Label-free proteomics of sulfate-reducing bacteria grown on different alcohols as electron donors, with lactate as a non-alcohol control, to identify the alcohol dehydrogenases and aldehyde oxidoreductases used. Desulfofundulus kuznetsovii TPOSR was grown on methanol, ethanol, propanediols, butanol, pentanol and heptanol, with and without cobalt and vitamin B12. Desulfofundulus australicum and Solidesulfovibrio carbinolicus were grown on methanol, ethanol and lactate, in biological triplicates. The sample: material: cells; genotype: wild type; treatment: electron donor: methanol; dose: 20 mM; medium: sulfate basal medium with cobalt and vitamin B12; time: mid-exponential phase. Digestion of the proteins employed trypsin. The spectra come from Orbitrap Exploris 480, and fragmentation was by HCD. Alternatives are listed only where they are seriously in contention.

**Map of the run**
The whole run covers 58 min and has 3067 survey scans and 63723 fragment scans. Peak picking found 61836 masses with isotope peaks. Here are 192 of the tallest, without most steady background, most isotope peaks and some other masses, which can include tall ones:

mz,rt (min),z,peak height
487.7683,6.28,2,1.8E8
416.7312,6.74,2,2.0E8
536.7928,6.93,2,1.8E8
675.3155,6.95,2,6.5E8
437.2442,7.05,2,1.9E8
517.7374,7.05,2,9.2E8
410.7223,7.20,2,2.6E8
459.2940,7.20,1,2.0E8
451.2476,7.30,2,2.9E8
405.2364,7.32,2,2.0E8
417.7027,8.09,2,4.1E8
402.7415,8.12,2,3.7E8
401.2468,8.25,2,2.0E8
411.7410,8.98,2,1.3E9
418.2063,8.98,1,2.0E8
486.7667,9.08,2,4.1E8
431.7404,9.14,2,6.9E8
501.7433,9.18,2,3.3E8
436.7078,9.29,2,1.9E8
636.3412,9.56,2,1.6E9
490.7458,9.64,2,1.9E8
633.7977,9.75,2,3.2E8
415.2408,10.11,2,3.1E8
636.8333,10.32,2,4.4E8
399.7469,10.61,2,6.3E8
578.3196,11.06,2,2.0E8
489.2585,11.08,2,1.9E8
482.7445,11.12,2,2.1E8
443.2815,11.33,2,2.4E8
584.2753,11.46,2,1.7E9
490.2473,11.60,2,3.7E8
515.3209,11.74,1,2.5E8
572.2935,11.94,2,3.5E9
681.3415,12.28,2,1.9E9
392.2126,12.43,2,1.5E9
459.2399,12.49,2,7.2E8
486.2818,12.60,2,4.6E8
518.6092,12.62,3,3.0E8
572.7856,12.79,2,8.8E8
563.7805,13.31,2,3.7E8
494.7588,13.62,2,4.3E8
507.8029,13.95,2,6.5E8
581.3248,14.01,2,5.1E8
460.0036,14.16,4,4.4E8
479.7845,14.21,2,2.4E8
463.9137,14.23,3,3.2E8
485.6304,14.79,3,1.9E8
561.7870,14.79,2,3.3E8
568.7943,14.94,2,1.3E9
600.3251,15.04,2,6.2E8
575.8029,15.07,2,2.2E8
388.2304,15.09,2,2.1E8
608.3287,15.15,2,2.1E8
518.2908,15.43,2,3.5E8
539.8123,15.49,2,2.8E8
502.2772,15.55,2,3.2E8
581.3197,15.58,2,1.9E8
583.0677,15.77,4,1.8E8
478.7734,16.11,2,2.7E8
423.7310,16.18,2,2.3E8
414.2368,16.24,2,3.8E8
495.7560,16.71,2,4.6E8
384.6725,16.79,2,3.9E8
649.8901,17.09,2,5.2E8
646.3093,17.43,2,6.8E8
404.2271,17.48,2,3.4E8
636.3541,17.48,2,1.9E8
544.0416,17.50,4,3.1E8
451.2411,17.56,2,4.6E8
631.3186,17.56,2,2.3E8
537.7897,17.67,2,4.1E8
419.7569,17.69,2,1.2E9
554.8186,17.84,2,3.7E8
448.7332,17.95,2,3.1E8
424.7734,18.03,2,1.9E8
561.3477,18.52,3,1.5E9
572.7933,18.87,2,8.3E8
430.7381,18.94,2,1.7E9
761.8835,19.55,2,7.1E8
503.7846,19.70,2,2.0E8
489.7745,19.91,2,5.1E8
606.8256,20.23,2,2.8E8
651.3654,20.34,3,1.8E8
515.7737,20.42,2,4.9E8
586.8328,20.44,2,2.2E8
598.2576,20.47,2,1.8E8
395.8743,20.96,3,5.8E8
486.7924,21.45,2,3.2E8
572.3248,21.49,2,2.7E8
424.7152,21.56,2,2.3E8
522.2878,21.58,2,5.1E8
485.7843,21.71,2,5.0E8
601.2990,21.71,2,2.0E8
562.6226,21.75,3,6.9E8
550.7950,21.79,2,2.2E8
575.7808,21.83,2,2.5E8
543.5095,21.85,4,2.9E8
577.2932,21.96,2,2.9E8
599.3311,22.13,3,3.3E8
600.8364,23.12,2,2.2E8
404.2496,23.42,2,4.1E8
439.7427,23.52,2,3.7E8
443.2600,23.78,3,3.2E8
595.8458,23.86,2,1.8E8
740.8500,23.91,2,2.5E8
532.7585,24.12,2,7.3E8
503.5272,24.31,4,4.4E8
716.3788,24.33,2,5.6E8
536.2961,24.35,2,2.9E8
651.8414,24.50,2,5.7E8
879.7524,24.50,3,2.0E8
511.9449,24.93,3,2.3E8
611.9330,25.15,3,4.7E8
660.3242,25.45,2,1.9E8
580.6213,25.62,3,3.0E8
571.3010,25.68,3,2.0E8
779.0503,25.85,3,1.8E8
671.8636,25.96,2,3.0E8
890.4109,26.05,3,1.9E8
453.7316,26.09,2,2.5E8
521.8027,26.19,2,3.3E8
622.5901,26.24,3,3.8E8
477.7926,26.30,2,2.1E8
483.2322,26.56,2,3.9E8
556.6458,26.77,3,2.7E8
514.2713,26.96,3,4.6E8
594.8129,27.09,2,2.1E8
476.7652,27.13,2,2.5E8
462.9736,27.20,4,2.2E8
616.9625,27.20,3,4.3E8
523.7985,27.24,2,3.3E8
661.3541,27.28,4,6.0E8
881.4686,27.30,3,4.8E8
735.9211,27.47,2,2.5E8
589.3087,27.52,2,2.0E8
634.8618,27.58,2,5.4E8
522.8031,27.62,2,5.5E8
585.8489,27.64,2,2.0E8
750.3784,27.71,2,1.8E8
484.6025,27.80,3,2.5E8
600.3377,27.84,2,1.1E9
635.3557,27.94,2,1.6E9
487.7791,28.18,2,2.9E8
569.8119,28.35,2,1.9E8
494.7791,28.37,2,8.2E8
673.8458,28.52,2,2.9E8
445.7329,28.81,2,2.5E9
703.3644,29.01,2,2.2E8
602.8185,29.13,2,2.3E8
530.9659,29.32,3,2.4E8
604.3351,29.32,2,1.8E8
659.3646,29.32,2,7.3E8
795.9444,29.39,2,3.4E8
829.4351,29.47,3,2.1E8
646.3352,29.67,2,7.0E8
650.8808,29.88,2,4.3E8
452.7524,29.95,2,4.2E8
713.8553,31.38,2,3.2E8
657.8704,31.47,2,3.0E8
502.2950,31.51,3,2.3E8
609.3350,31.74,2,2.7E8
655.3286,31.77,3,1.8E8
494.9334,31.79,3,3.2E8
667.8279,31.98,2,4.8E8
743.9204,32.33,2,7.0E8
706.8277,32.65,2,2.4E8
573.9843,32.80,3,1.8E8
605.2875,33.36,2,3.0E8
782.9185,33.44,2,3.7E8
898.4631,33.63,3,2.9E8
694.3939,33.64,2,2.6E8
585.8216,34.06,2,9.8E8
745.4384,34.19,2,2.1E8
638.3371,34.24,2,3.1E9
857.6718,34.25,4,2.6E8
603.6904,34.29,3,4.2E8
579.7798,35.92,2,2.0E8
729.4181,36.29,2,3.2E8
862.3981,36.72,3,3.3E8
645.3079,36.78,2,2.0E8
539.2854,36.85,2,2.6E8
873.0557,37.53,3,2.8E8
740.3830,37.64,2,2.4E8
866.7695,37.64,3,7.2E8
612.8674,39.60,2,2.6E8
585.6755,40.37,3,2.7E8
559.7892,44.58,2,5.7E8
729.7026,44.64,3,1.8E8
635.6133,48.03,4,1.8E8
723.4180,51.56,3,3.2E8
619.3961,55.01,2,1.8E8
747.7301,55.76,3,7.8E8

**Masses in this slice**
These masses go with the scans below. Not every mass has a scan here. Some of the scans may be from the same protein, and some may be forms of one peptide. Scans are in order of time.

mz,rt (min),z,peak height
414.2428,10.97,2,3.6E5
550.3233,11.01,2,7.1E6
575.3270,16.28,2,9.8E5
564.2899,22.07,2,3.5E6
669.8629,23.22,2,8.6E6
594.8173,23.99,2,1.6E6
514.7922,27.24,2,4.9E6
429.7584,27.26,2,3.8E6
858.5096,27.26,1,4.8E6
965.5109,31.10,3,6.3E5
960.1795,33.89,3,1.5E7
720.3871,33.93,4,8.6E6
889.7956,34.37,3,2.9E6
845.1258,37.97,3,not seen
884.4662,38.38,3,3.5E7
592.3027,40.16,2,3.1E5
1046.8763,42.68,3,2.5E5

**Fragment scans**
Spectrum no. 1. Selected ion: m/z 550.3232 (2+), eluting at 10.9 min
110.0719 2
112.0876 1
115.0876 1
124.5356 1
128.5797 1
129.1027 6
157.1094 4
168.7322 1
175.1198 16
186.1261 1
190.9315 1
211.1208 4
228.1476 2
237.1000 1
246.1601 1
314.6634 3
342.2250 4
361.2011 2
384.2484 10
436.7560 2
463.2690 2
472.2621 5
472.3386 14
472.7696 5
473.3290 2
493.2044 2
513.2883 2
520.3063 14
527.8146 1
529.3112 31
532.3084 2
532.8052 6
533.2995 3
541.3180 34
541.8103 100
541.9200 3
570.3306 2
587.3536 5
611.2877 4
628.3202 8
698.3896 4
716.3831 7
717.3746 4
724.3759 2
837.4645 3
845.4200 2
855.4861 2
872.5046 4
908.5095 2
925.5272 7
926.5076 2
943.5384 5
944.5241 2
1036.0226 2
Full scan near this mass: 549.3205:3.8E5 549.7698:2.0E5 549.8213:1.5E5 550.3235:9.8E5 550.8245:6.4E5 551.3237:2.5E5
Putative IDs:
1. ARREDILAR (0.99)
Source protein: NADP oxidoreductase (C3Y92_00830, A0A4P6HJ93, Solidesulfovibrio carbinolicus)
Interpreted peaks: imm(R-NH3) 112.09, y1-H2O+ 157.11, y1+ 175.12, b2-NH3+ 211.12, b2+ 228.15, y2+ 246.16, b5++ 314.66, b3+ 384.25, y7++ 436.76, b8++ 463.27, b4+ 513.29, precursor-H2O++ 541.32, precursor-NH3++ 541.81, y5-NH3+ 570.33, y5+ 587.35, b5-NH3+ 611.29, b5+ 628.32, y6-H2O+ 698.39, b6-NH3+ 724.38, b7-NH3+ 837.46, y7-NH3+ 855.49, y7+ 872.50, b8-NH3+ 908.51, b8+ 925.53

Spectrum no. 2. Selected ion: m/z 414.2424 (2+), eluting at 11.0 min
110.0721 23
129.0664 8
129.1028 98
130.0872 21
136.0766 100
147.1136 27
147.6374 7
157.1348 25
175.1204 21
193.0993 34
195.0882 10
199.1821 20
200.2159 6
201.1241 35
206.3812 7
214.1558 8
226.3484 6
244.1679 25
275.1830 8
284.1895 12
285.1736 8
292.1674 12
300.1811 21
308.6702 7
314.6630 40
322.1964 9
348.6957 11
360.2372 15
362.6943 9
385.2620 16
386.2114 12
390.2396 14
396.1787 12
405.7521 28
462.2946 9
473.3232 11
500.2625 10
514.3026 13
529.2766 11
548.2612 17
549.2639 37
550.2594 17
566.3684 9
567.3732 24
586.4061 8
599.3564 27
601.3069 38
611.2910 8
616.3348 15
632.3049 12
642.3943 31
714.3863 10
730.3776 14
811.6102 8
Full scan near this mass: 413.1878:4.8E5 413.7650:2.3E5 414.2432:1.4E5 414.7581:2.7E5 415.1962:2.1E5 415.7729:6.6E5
Putative IDs:
1. LLTNNPR (0.85)
2. other (0.15)
Source protein: Riboflavin biosynthesis protein RibBA (ribBA, A0A1M5D968, Desulfofundulus australicus)
Interpreted peaks: y1+ 175.12, a2+ 199.18, y6-H2O++ 348.70, y3+ 386.21, y4+ 500.26, y5+ 601.31, y6+ 714.39

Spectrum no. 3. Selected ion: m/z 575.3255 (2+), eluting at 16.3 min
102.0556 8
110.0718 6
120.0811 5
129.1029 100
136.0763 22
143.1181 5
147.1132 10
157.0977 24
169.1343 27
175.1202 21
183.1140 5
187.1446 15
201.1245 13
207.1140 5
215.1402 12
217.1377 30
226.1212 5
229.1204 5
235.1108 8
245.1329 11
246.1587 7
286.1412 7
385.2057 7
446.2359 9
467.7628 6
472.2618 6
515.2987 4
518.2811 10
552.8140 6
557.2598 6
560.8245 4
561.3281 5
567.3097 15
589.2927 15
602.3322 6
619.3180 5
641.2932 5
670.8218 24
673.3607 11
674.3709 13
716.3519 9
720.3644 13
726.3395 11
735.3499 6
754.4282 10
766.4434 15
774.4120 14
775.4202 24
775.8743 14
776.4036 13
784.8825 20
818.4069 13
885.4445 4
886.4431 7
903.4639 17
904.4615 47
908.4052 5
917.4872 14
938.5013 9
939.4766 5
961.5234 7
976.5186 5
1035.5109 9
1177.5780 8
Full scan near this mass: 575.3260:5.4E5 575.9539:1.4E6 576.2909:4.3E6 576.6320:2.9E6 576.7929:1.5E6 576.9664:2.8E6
Putative IDs: unassigned

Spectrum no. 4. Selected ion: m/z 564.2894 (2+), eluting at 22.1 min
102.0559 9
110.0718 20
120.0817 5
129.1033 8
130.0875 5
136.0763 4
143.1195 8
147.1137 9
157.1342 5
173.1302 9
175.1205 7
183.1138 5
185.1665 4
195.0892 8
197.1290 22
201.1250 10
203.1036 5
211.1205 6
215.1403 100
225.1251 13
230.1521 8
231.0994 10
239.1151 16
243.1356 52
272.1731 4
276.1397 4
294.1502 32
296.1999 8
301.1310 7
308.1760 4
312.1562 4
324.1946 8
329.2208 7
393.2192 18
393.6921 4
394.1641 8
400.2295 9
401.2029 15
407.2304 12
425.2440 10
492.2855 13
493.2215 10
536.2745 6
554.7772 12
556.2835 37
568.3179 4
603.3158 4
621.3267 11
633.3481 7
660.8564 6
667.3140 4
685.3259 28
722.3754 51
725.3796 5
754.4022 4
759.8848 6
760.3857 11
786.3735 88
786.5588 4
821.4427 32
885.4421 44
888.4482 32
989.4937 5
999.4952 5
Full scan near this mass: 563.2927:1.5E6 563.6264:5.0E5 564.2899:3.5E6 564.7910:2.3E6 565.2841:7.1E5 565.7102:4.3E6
Putative IDs:
1. ELVTEYVM(ox)K (0.99)
Source protein: NADP oxidoreductase (C3Y92_00830, A0A4P6HJ93, Solidesulfovibrio carbinolicus)
Interpreted peaks: a1+ 102.06, y1-H2O+ 129.10, y1-NH3+ 130.09, imm(Y) 136.08, y1+ 147.11, internal-VT-CO 173.13, internal-VT-H2O 183.11, internal-VT 201.13, internal-TE-CO 203.10, a2+ 215.14, b2-H2O+ 225.13, y2-CH4SO+ 230.15, internal-TE 231.10, b2+ 243.14, y2-H2O+ 276.14, y2+ 294.15, b3-H2O+ 324.19, y3-CH4SO+ 329.22, y3+ 393.22, y6++ 393.69, internal-TEY 394.16, b4-H2O+ 425.24, y4-CH4SO+ 492.29, y4+ 556.28, y5-CH4SO+ 621.33, y5-H2O+ 667.31, y5+ 685.33, y6-CH4SO+ 722.38, y6+ 786.37, y7-CH4SO+ 821.44, y7+ 885.44

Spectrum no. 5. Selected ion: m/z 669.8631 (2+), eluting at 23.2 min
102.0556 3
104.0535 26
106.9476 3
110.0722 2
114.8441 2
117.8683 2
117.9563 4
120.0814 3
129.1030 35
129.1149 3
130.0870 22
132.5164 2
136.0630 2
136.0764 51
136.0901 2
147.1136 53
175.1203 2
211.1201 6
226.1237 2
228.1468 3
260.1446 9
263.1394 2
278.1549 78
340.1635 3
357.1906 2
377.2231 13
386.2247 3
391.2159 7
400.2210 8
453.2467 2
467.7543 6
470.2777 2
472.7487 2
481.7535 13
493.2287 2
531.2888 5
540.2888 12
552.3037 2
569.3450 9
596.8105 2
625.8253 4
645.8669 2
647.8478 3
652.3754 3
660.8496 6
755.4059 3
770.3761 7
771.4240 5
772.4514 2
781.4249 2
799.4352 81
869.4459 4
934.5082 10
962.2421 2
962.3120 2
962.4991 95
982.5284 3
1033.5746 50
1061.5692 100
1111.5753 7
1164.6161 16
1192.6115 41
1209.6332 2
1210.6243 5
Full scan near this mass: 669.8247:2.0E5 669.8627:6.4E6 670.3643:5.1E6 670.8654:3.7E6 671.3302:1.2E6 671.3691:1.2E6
Putative IDs:
1. ARELVTEYVMK (0.99)
Source protein: NADP oxidoreductase (C3Y92_00830, A0A4P6HJ93, Solidesulfovibrio carbinolicus)
Interpreted peaks: imm(E) 102.06, imm(M) 104.05, y1-H2O+ 129.10, imm(R) 129.11, y1-NH3+ 130.09, imm(Y) 136.08, y1+ 147.11, b2-NH3+ 211.12, b2+ 228.15, y2-H2O+ 260.14, internal-YV 263.14, y2+ 278.15, b3-NH3+ 340.16, b3+ 357.19, y3+ 377.22, b7-H2O++ 391.22, b7++ 400.22, b4-NH3+ 453.25, b4+ 470.28, b8-H2O++ 472.75, b8++ 481.75, internal-VTEY 493.23, b9++ 531.29, y4+ 540.29, b5+ 569.35, b10++ 596.81, y10-NH3++ 625.83, b6-H2O+ 652.38, y6+ 770.38, b7-H2O+ 781.42, b7+ 799.44, y7+ 869.45, a8+ 934.51, b8+ 962.50, y8+ 982.53, a9+ 1033.57, b9+ 1061.57, y9+ 1111.58, a10+ 1164.62, b10+ 1192.61

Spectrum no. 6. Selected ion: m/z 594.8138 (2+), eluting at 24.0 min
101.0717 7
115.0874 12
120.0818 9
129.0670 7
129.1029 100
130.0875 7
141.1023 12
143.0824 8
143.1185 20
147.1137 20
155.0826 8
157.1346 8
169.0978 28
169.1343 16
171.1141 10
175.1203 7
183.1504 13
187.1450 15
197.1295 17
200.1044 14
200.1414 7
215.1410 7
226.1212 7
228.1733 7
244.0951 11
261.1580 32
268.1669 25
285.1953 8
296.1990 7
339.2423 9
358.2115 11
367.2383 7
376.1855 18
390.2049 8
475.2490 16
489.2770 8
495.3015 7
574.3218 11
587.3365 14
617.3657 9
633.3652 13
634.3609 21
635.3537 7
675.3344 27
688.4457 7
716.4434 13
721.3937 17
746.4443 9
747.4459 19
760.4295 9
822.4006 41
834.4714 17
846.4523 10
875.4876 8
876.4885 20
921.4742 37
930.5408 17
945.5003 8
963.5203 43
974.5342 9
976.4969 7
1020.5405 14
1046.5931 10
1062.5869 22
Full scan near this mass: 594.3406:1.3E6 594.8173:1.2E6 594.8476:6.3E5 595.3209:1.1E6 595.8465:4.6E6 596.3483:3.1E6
Putative IDs:
1. APVVFGGVDEAK (0.70)
2. other (0.30)
Source protein: NADP oxidoreductase (C3Y92_00830, A0A4P6HJ93, Solidesulfovibrio carbinolicus), if the peptide is right
Interpreted peaks: imm(F) 120.08, y1-H2O+ 129.10, y1-NH3+ 130.09, a2+ 141.10, y1+ 147.11, b2+ 169.10, y2-H2O+ 200.14, b3+ 268.17, internal-PVV 296.20, a4+ 339.24, b4+ 367.24, y7+ 675.33, y8+ 822.40, y9+ 921.47, y10+ 1020.54

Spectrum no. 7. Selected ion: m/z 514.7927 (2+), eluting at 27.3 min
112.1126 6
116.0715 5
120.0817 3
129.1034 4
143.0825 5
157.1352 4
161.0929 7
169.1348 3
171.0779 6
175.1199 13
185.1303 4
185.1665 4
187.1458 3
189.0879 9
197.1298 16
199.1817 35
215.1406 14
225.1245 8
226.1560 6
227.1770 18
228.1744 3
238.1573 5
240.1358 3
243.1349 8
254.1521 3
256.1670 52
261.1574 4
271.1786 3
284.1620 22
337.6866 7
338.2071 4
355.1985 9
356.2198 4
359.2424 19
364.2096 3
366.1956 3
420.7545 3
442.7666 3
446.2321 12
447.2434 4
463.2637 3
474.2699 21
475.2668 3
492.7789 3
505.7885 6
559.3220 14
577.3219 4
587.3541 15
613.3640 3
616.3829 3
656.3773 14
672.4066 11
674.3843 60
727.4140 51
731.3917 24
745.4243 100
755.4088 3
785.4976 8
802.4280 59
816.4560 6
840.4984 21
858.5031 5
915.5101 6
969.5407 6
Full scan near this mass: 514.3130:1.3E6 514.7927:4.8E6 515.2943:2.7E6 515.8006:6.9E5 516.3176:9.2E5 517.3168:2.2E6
Putative IDs:
1. STIAS(-h2o)LDALR (0.45)
2. other (0.55)
Source protein: NADP oxidoreductase (C3Y92_00830, A0A4P6HJ93, Solidesulfovibrio carbinolicus), if the peptide is right
Interpreted peaks: a2+ 161.09, b2-H2O+ 171.08, y1+ 175.12, b2+ 189.09, internal-IAS(-h2o) 254.15, y2-NH3+ 271.18, b3-H2O+ 284.16, b4-H2O+ 355.20, y3+ 359.24, y7++ 364.21, y8++ 420.75, y4+ 474.27, precursor-H2O++ 505.79, y5+ 587.35, y6+ 656.38, y7+ 727.41, y8+ 840.50

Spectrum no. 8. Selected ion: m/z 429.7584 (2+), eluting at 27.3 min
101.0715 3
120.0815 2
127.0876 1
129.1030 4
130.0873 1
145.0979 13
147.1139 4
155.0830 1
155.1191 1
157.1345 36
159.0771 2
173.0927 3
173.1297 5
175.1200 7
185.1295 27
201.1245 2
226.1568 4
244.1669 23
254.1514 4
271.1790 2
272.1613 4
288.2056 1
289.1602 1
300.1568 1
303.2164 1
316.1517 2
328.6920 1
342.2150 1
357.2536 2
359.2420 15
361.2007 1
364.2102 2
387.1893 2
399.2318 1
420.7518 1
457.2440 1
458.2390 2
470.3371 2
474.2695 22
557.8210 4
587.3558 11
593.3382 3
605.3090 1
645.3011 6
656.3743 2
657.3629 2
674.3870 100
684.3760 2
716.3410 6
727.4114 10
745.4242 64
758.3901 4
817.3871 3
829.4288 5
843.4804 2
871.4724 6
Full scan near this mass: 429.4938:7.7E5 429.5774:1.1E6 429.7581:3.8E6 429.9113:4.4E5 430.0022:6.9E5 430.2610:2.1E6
Putative IDs:
1. IASLDALR (0.99)
Source protein: NADP oxidoreductase (C3Y92_00830, A0A4P6HJ93, Solidesulfovibrio carbinolicus)
Interpreted peaks: a2+ 157.13, internal-AS 159.08, internal-SL-CO 173.13, y1+ 175.12, b2+ 185.13, internal-SL 201.12, a3+ 244.17, b3-H2O+ 254.15, y2-NH3+ 271.18, b3+ 272.16, y2+ 288.21, internal-LDA 300.16, internal-SLD 316.15, y6-H2O++ 328.69, y3-NH3+ 342.22, y3+ 359.24, y7-H2O++ 364.21, internal-ASLD 387.19, precursor-H2O++ 420.75, y4-NH3+ 457.24, y4+ 474.27, y5+ 587.36, y6-H2O+ 656.37, y6-NH3+ 657.36, y6+ 674.39, y7-H2O+ 727.41, y7+ 745.42

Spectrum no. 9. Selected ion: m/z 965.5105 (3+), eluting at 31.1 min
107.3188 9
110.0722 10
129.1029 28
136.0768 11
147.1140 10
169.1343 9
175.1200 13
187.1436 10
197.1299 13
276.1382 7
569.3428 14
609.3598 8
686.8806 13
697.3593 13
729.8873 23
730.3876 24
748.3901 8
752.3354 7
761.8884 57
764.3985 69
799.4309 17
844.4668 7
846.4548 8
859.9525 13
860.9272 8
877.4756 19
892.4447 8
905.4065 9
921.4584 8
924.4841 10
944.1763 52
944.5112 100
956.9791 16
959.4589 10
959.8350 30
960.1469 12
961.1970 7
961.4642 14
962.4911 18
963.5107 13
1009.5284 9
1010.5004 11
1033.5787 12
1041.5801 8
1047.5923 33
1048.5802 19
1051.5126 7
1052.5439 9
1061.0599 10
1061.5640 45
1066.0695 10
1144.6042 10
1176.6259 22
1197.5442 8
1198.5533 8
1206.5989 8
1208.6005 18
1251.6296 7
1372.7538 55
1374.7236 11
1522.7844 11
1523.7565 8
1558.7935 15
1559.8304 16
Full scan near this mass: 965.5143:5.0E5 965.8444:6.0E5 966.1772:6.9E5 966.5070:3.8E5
Against scan 5, the neutral mass is about 1555.80 Da heavier. Recurring here: that scan's b5+, b7+, b8+ and b9+.
Putative IDs:
1. ARELVTEYVM(ox)KGEPVEGIIPVTYER (0.99)
Source protein: NADP oxidoreductase (C3Y92_00830, A0A4P6HJ93, Solidesulfovibrio carbinolicus)
Interpreted peaks: imm(Y) 136.08, internal-PV-CO 169.13, y1+ 175.12, internal-PV 197.13, internal-M(ox)K 276.14, b5+ 569.34, internal-PVEGII 609.36, y12++ 686.88, b12++ 697.36, b13++ 761.89, y6+ 764.40, b7+ 799.43, b15++ 859.95, y7+ 877.48, precursor-CH4SO+++ 944.18, precursor-CH4SO+++ iso1 944.51, precursor-NH3+++ 959.84, b8+ 962.49, b18++ 1009.53, a9+ 1033.58, y9+ 1047.59, b9+ 1061.56, b19++ 1066.07, b10-CH4SO+ 1144.60, y10+ 1176.63, b10+ 1208.60, y12+ 1372.75, b13+ 1522.78, y14+ 1558.79

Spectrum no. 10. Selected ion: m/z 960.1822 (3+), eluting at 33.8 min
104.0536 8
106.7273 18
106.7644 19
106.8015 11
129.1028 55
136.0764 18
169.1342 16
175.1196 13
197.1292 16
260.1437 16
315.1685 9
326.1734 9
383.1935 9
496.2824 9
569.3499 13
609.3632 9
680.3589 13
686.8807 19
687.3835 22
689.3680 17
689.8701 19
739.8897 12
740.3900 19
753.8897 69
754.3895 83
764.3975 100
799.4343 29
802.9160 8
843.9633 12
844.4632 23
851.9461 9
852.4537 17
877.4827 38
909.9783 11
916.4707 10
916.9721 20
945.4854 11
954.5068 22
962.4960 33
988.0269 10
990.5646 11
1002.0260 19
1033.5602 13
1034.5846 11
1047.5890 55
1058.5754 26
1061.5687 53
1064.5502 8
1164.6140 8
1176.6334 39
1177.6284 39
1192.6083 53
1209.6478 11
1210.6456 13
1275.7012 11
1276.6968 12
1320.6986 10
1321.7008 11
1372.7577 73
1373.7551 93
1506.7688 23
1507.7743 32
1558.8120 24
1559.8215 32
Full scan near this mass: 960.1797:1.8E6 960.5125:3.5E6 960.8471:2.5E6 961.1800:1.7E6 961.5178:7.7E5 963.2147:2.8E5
Relative to scan 9, the neutral mass is about 15.98 Da lighter. The peaks in common include scan 9's y1+, y6+, y7+, y9+, y10+, y12+, y12++ and y14+. Shifted by that mass, divided by the ion's charge: scan 9's b10+ to 1192.61, b12++ to 689.37, b13+ to 1506.77, b13++ to 753.89, b15++ to 851.95.
Putative IDs:
1. ARELVTEYVMKGEPVEGIIPVTYER (0.99)
Source protein: NADP oxidoreductase (C3Y92_00830, A0A4P6HJ93, Solidesulfovibrio carbinolicus)
Interpreted peaks: imm(M) 104.05, imm(Y) 136.08, internal-PV-CO 169.13, y1+ 175.12, internal-PV 197.13, internal-MK 260.14, internal-KGE 315.17, internal-EPV 326.17, internal-GEPV 383.19, internal-PVEGI 496.28, internal-PVEGII 609.36, b12-H2O++ 680.36, y12++ 686.88, y12++ iso1 687.38, b12++ 689.37, b12++ iso1 689.87, b13++ 753.89, b13++ iso1 754.39, y6+ 764.40, b7+ 799.43, y15++ 843.96, y15++ iso1 844.46, b15++ 851.95, b15++ iso1 852.45, y7+ 877.48, b16++ 916.47, b16++ iso1 916.97, precursor-NH3+++ 954.51, b8+ 962.50, y8+ 990.56, y9+ 1047.59, b9+ 1061.57, a10+ 1164.61, y10+ 1176.63, y10+ iso1 1177.63, b10+ 1192.61, y11+ 1275.70, y11+ iso1 1276.70, b11+ 1320.70, b11+ iso1 1321.70, y12+ 1372.76, y12+ iso1 1373.76, b13+ 1506.77, b13+ iso1 1507.77, y14+ 1558.81, y14+ iso1 1559.82

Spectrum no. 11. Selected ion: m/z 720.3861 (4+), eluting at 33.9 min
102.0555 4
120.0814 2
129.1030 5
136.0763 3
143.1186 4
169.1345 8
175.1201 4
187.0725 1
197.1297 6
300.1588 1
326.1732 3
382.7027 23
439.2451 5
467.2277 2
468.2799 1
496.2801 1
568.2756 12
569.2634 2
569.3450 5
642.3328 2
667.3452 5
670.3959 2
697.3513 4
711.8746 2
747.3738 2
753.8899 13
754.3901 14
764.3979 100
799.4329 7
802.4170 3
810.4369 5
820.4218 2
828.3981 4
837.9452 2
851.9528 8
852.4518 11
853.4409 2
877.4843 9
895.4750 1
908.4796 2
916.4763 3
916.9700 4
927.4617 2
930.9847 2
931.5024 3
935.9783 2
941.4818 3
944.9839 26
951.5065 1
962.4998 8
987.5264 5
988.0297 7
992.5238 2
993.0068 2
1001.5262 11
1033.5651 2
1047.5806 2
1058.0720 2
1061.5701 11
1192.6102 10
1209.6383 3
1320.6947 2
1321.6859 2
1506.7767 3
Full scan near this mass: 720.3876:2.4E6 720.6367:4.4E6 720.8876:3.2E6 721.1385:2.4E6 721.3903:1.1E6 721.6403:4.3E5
Same neutral mass as scan 10, at another charge and at about the same time. The peaks in common include that scan's b13+, b13++, b15++, b16++, y1+, y6+, y7+ and y9+.
Putative IDs:
1. ARELVTEYVMKGEPVEGIIPVTYER (0.99)
Source protein: NADP oxidoreductase (C3Y92_00830, A0A4P6HJ93, Solidesulfovibrio carbinolicus)
Interpreted peaks: imm(E) 102.06, imm(Y) 136.08, internal-PV-CO 169.13, y1+ 175.12, internal-GE 187.07, internal-PV 197.13, internal-EGI 300.16, internal-EPV 326.17, y6++ 382.70, y7++ 439.25, y3+ 467.23, internal-PVEGI 496.28, y4+ 568.28, b5+ 569.35, y5+ 667.35, b6+ 670.40, y6-NH3+ 747.37, b13++ 753.89, b13++ iso1 754.39, y6+ 764.40, b7+ 799.43, b14++ 802.42, b15++ 851.95, b15++ iso1 852.45, y7+ 877.48, b16++ 916.48, b16++ iso1 916.97, b17-H2O++ 935.98, b17++ 944.98, b8+ 962.50, b18-H2O++ 992.52, b18-NH3++ 993.01, b18++ 1001.53, y9+ 1047.58, b19++ 1058.07, b9+ 1061.57, b10+ 1192.61, b13+ 1506.78

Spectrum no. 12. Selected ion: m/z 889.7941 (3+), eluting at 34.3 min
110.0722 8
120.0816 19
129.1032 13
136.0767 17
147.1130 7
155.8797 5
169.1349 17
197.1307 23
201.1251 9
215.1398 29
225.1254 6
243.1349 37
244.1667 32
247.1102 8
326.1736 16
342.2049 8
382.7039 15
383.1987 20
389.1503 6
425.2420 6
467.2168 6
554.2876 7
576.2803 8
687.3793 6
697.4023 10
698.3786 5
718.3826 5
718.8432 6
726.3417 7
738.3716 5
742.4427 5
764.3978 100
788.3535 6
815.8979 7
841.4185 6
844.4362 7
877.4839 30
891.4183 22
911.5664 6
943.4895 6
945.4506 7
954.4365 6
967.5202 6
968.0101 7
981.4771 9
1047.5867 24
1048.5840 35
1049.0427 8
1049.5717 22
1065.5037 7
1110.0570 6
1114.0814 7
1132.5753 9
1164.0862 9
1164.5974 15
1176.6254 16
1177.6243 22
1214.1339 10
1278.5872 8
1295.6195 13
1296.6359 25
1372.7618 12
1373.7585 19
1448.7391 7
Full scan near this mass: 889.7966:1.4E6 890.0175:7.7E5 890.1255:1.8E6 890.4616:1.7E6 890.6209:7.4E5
Relative to scan 9, this peptide measures about 227.15 Da lighter. The peaks in common include that scan's y6+, y7+, y9+, y10+ and y12+. Shifted by that mass: that scan's b13+ to 1295.62 (b11+ here).
Putative IDs:
1. ELVTEYVM(ox)KGEPVEGIIPVTYER (0.90)
Source protein: NADP oxidoreductase (C3Y92_00830, A0A4P6HJ93, Solidesulfovibrio carbinolicus)
Interpreted peaks: imm(Y) 136.08, internal-PV-CO 169.13, internal-PV 197.13, internal-VT 201.13, a2+ 215.14, b2-H2O+ 225.13, b2+ 243.13, internal-VM(ox) 247.11, internal-EPV 326.17, b3+ 342.20, y6++ 382.70, b4-H2O+ 425.24, y3+ 467.22, b5-H2O+ 554.29, y6+ 764.40, y7+ 877.48, b17-H2O++ 943.49, b8+ 981.48, y9+ 1047.59, y10+ 1176.63, y10+ iso1 1177.62, b11-NH3+ 1278.59, b11+ 1295.62, y12+ 1372.76, y12+ iso1 1373.76

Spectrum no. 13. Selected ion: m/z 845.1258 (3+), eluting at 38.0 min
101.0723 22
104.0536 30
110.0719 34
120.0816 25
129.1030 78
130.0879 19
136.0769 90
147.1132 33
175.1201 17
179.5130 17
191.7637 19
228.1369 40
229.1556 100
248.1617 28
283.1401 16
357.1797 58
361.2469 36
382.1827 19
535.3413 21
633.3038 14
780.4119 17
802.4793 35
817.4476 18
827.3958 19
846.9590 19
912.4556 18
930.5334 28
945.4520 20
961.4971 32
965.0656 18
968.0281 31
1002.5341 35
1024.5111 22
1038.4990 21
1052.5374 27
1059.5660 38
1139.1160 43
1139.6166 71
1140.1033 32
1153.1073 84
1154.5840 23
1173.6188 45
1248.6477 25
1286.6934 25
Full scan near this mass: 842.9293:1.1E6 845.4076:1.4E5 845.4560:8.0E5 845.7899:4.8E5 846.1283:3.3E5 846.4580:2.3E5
Putative IDs: no confident match

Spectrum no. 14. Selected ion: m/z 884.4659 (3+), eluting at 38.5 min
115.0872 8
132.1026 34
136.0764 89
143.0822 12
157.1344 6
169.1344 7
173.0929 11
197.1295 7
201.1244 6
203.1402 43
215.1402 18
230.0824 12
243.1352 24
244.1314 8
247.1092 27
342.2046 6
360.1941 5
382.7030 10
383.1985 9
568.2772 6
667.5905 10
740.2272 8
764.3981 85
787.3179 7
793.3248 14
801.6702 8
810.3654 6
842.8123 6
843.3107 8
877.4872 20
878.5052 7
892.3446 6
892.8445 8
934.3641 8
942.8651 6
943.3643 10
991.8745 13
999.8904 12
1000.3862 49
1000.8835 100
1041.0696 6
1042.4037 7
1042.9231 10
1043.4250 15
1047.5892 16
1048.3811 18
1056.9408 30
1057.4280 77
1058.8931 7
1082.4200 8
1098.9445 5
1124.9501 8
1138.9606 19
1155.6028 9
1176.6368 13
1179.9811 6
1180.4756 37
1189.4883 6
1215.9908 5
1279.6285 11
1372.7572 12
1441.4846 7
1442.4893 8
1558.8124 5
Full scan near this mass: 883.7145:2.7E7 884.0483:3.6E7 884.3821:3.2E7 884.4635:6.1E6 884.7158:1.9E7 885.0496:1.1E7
Against scan 12, the neutral mass is about 15.98 Da lighter. Shared peaks include that scan's b2+, b3+, y6+, y6++, y7+, y9+, y10+ and y12+. Shifted by that mass: that scan's b11+ to 1279.63.
Putative IDs:
1. ELVTEYVMKGEPVEGIIPVTYER (0.90)
Source protein: NADP oxidoreductase (C3Y92_00830, A0A4P6HJ93, Solidesulfovibrio carbinolicus)
Interpreted peaks: imm(Y) 136.08, a2+ 215.14, b2+ 243.14, b3+ 342.20, y6++ 382.70, y4+ 568.28, y6+ 764.40, y7+ 877.49, y9+ 1047.59, y20++ 1155.60, y10+ 1176.64, b11+ 1279.63, y12+ 1372.76, y14+ 1558.81

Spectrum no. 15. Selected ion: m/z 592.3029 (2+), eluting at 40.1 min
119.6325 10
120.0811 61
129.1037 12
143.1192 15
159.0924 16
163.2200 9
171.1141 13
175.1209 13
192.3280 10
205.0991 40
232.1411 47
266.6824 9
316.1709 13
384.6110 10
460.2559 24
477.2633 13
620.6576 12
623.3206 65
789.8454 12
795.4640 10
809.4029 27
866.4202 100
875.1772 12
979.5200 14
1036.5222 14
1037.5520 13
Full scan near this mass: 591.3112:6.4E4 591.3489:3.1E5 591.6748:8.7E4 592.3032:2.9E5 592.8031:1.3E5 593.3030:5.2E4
Putative IDs:
1. FGLGWYLDGR (0.99)
Source protein: 4-amino-4-deoxy-L-arabinose transferase (C3Y92_16225, A0A4P6HN75, Solidesulfovibrio carbinolicus)
Interpreted peaks: imm(F) 120.08, internal-GL-CO 143.12, imm(W) 159.09, internal-GL 171.11, y1+ 175.12, b2+ 205.10, y2+ 232.14, y4+ 460.26, y5+ 623.32, y6+ 809.40, y7+ 866.42, y8+ 979.52, y9+ 1036.52

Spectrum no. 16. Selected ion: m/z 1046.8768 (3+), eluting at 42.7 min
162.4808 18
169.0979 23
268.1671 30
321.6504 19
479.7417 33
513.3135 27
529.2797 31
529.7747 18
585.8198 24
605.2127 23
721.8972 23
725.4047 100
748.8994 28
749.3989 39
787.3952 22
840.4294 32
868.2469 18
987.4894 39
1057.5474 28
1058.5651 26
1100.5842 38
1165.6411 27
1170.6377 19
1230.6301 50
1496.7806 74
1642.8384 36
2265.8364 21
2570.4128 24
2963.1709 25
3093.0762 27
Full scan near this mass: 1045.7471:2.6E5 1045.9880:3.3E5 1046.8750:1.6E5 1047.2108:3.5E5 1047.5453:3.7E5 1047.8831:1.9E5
Putative IDs:
1. AAHPGEQPVAVLADASGAPAVELFDPDLAGPR (0.90)
Source protein: 4-amino-4-deoxy-L-arabinose transferase (C3Y92_16225, A0A4P6HN75, Solidesulfovibrio carbinolicus)
Interpreted peaks: internal-AP 169.10, internal-PVA 268.17, b10++ 479.74, y5+ 513.31, b11++ 529.28, b12++ 585.82, y7+ 725.40, y14++ 748.90, y14++ iso1 749.40, y8+ 840.43, y9+ 987.49, b11+ 1057.55, y10+ 1100.58, b12+ 1170.64, y14+ 1496.78, b18+ 1642.84

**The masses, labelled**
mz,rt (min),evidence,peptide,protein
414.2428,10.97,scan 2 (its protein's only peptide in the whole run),LLTNNPR,ribBA (rests on one peptide)
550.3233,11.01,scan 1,ARREDILAR,NADP oxidoreductase (A0A4P6HJ93)
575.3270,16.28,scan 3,unknown,-
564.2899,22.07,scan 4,ELVTEYVM(ox)K,NADP oxidoreductase (A0A4P6HJ93)
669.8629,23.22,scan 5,ARELVTEYVMK,NADP oxidoreductase (A0A4P6HJ93)
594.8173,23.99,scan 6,APVVFGGVDEAK (uncertain),"NADP oxidoreductase (A0A4P6HJ93), if the peptide is right"
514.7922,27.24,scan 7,STIAS(-h2o)LDALR (only a guess),"NADP oxidoreductase (A0A4P6HJ93), if the peptide is right"
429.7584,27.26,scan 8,IASLDALR,NADP oxidoreductase (A0A4P6HJ93)
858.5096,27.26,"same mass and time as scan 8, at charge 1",IASLDALR,NADP oxidoreductase (A0A4P6HJ93)
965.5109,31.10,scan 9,ARELVTEYVM(ox)KGEPVEGIIPVTYER,NADP oxidoreductase (A0A4P6HJ93)
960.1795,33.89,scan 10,ARELVTEYVMKGEPVEGIIPVTYER,NADP oxidoreductase (A0A4P6HJ93)
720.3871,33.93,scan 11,ARELVTEYVMKGEPVEGIIPVTYER,NADP oxidoreductase (A0A4P6HJ93)
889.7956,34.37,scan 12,ELVTEYVM(ox)KGEPVEGIIPVTYER,NADP oxidoreductase (A0A4P6HJ93)
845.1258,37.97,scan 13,unknown,-
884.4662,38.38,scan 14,ELVTEYVMKGEPVEGIIPVTYER,NADP oxidoreductase (A0A4P6HJ93)
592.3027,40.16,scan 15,FGLGWYLDGR,4-amino-4-deoxy-L-arabinose transferase (A0A4P6HN75)
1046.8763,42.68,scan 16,AAHPGEQPVAVLADASGAPAVELFDPDLAGPR,4-amino-4-deoxy-L-arabinose transferase (A0A4P6HN75)

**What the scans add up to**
- Scans 1, 4, 5, 8, 9, 10, 11, 12 and 14: 6 peptides of NADP oxidoreductase (C3Y92_00830, A0A4P6HJ93, Solidesulfovibrio carbinolicus). These scans cover residues 4-20 and 99-123 of its 126 residues. Scans 6 and 7 may belong here too.
- Scans 15 and 16: 2 peptides of 4-amino-4-deoxy-L-arabinose transferase (C3Y92_16225, A0A4P6HN75, Solidesulfovibrio carbinolicus). These scans cover residues 464-473 and 772-803 of its 1060 residues.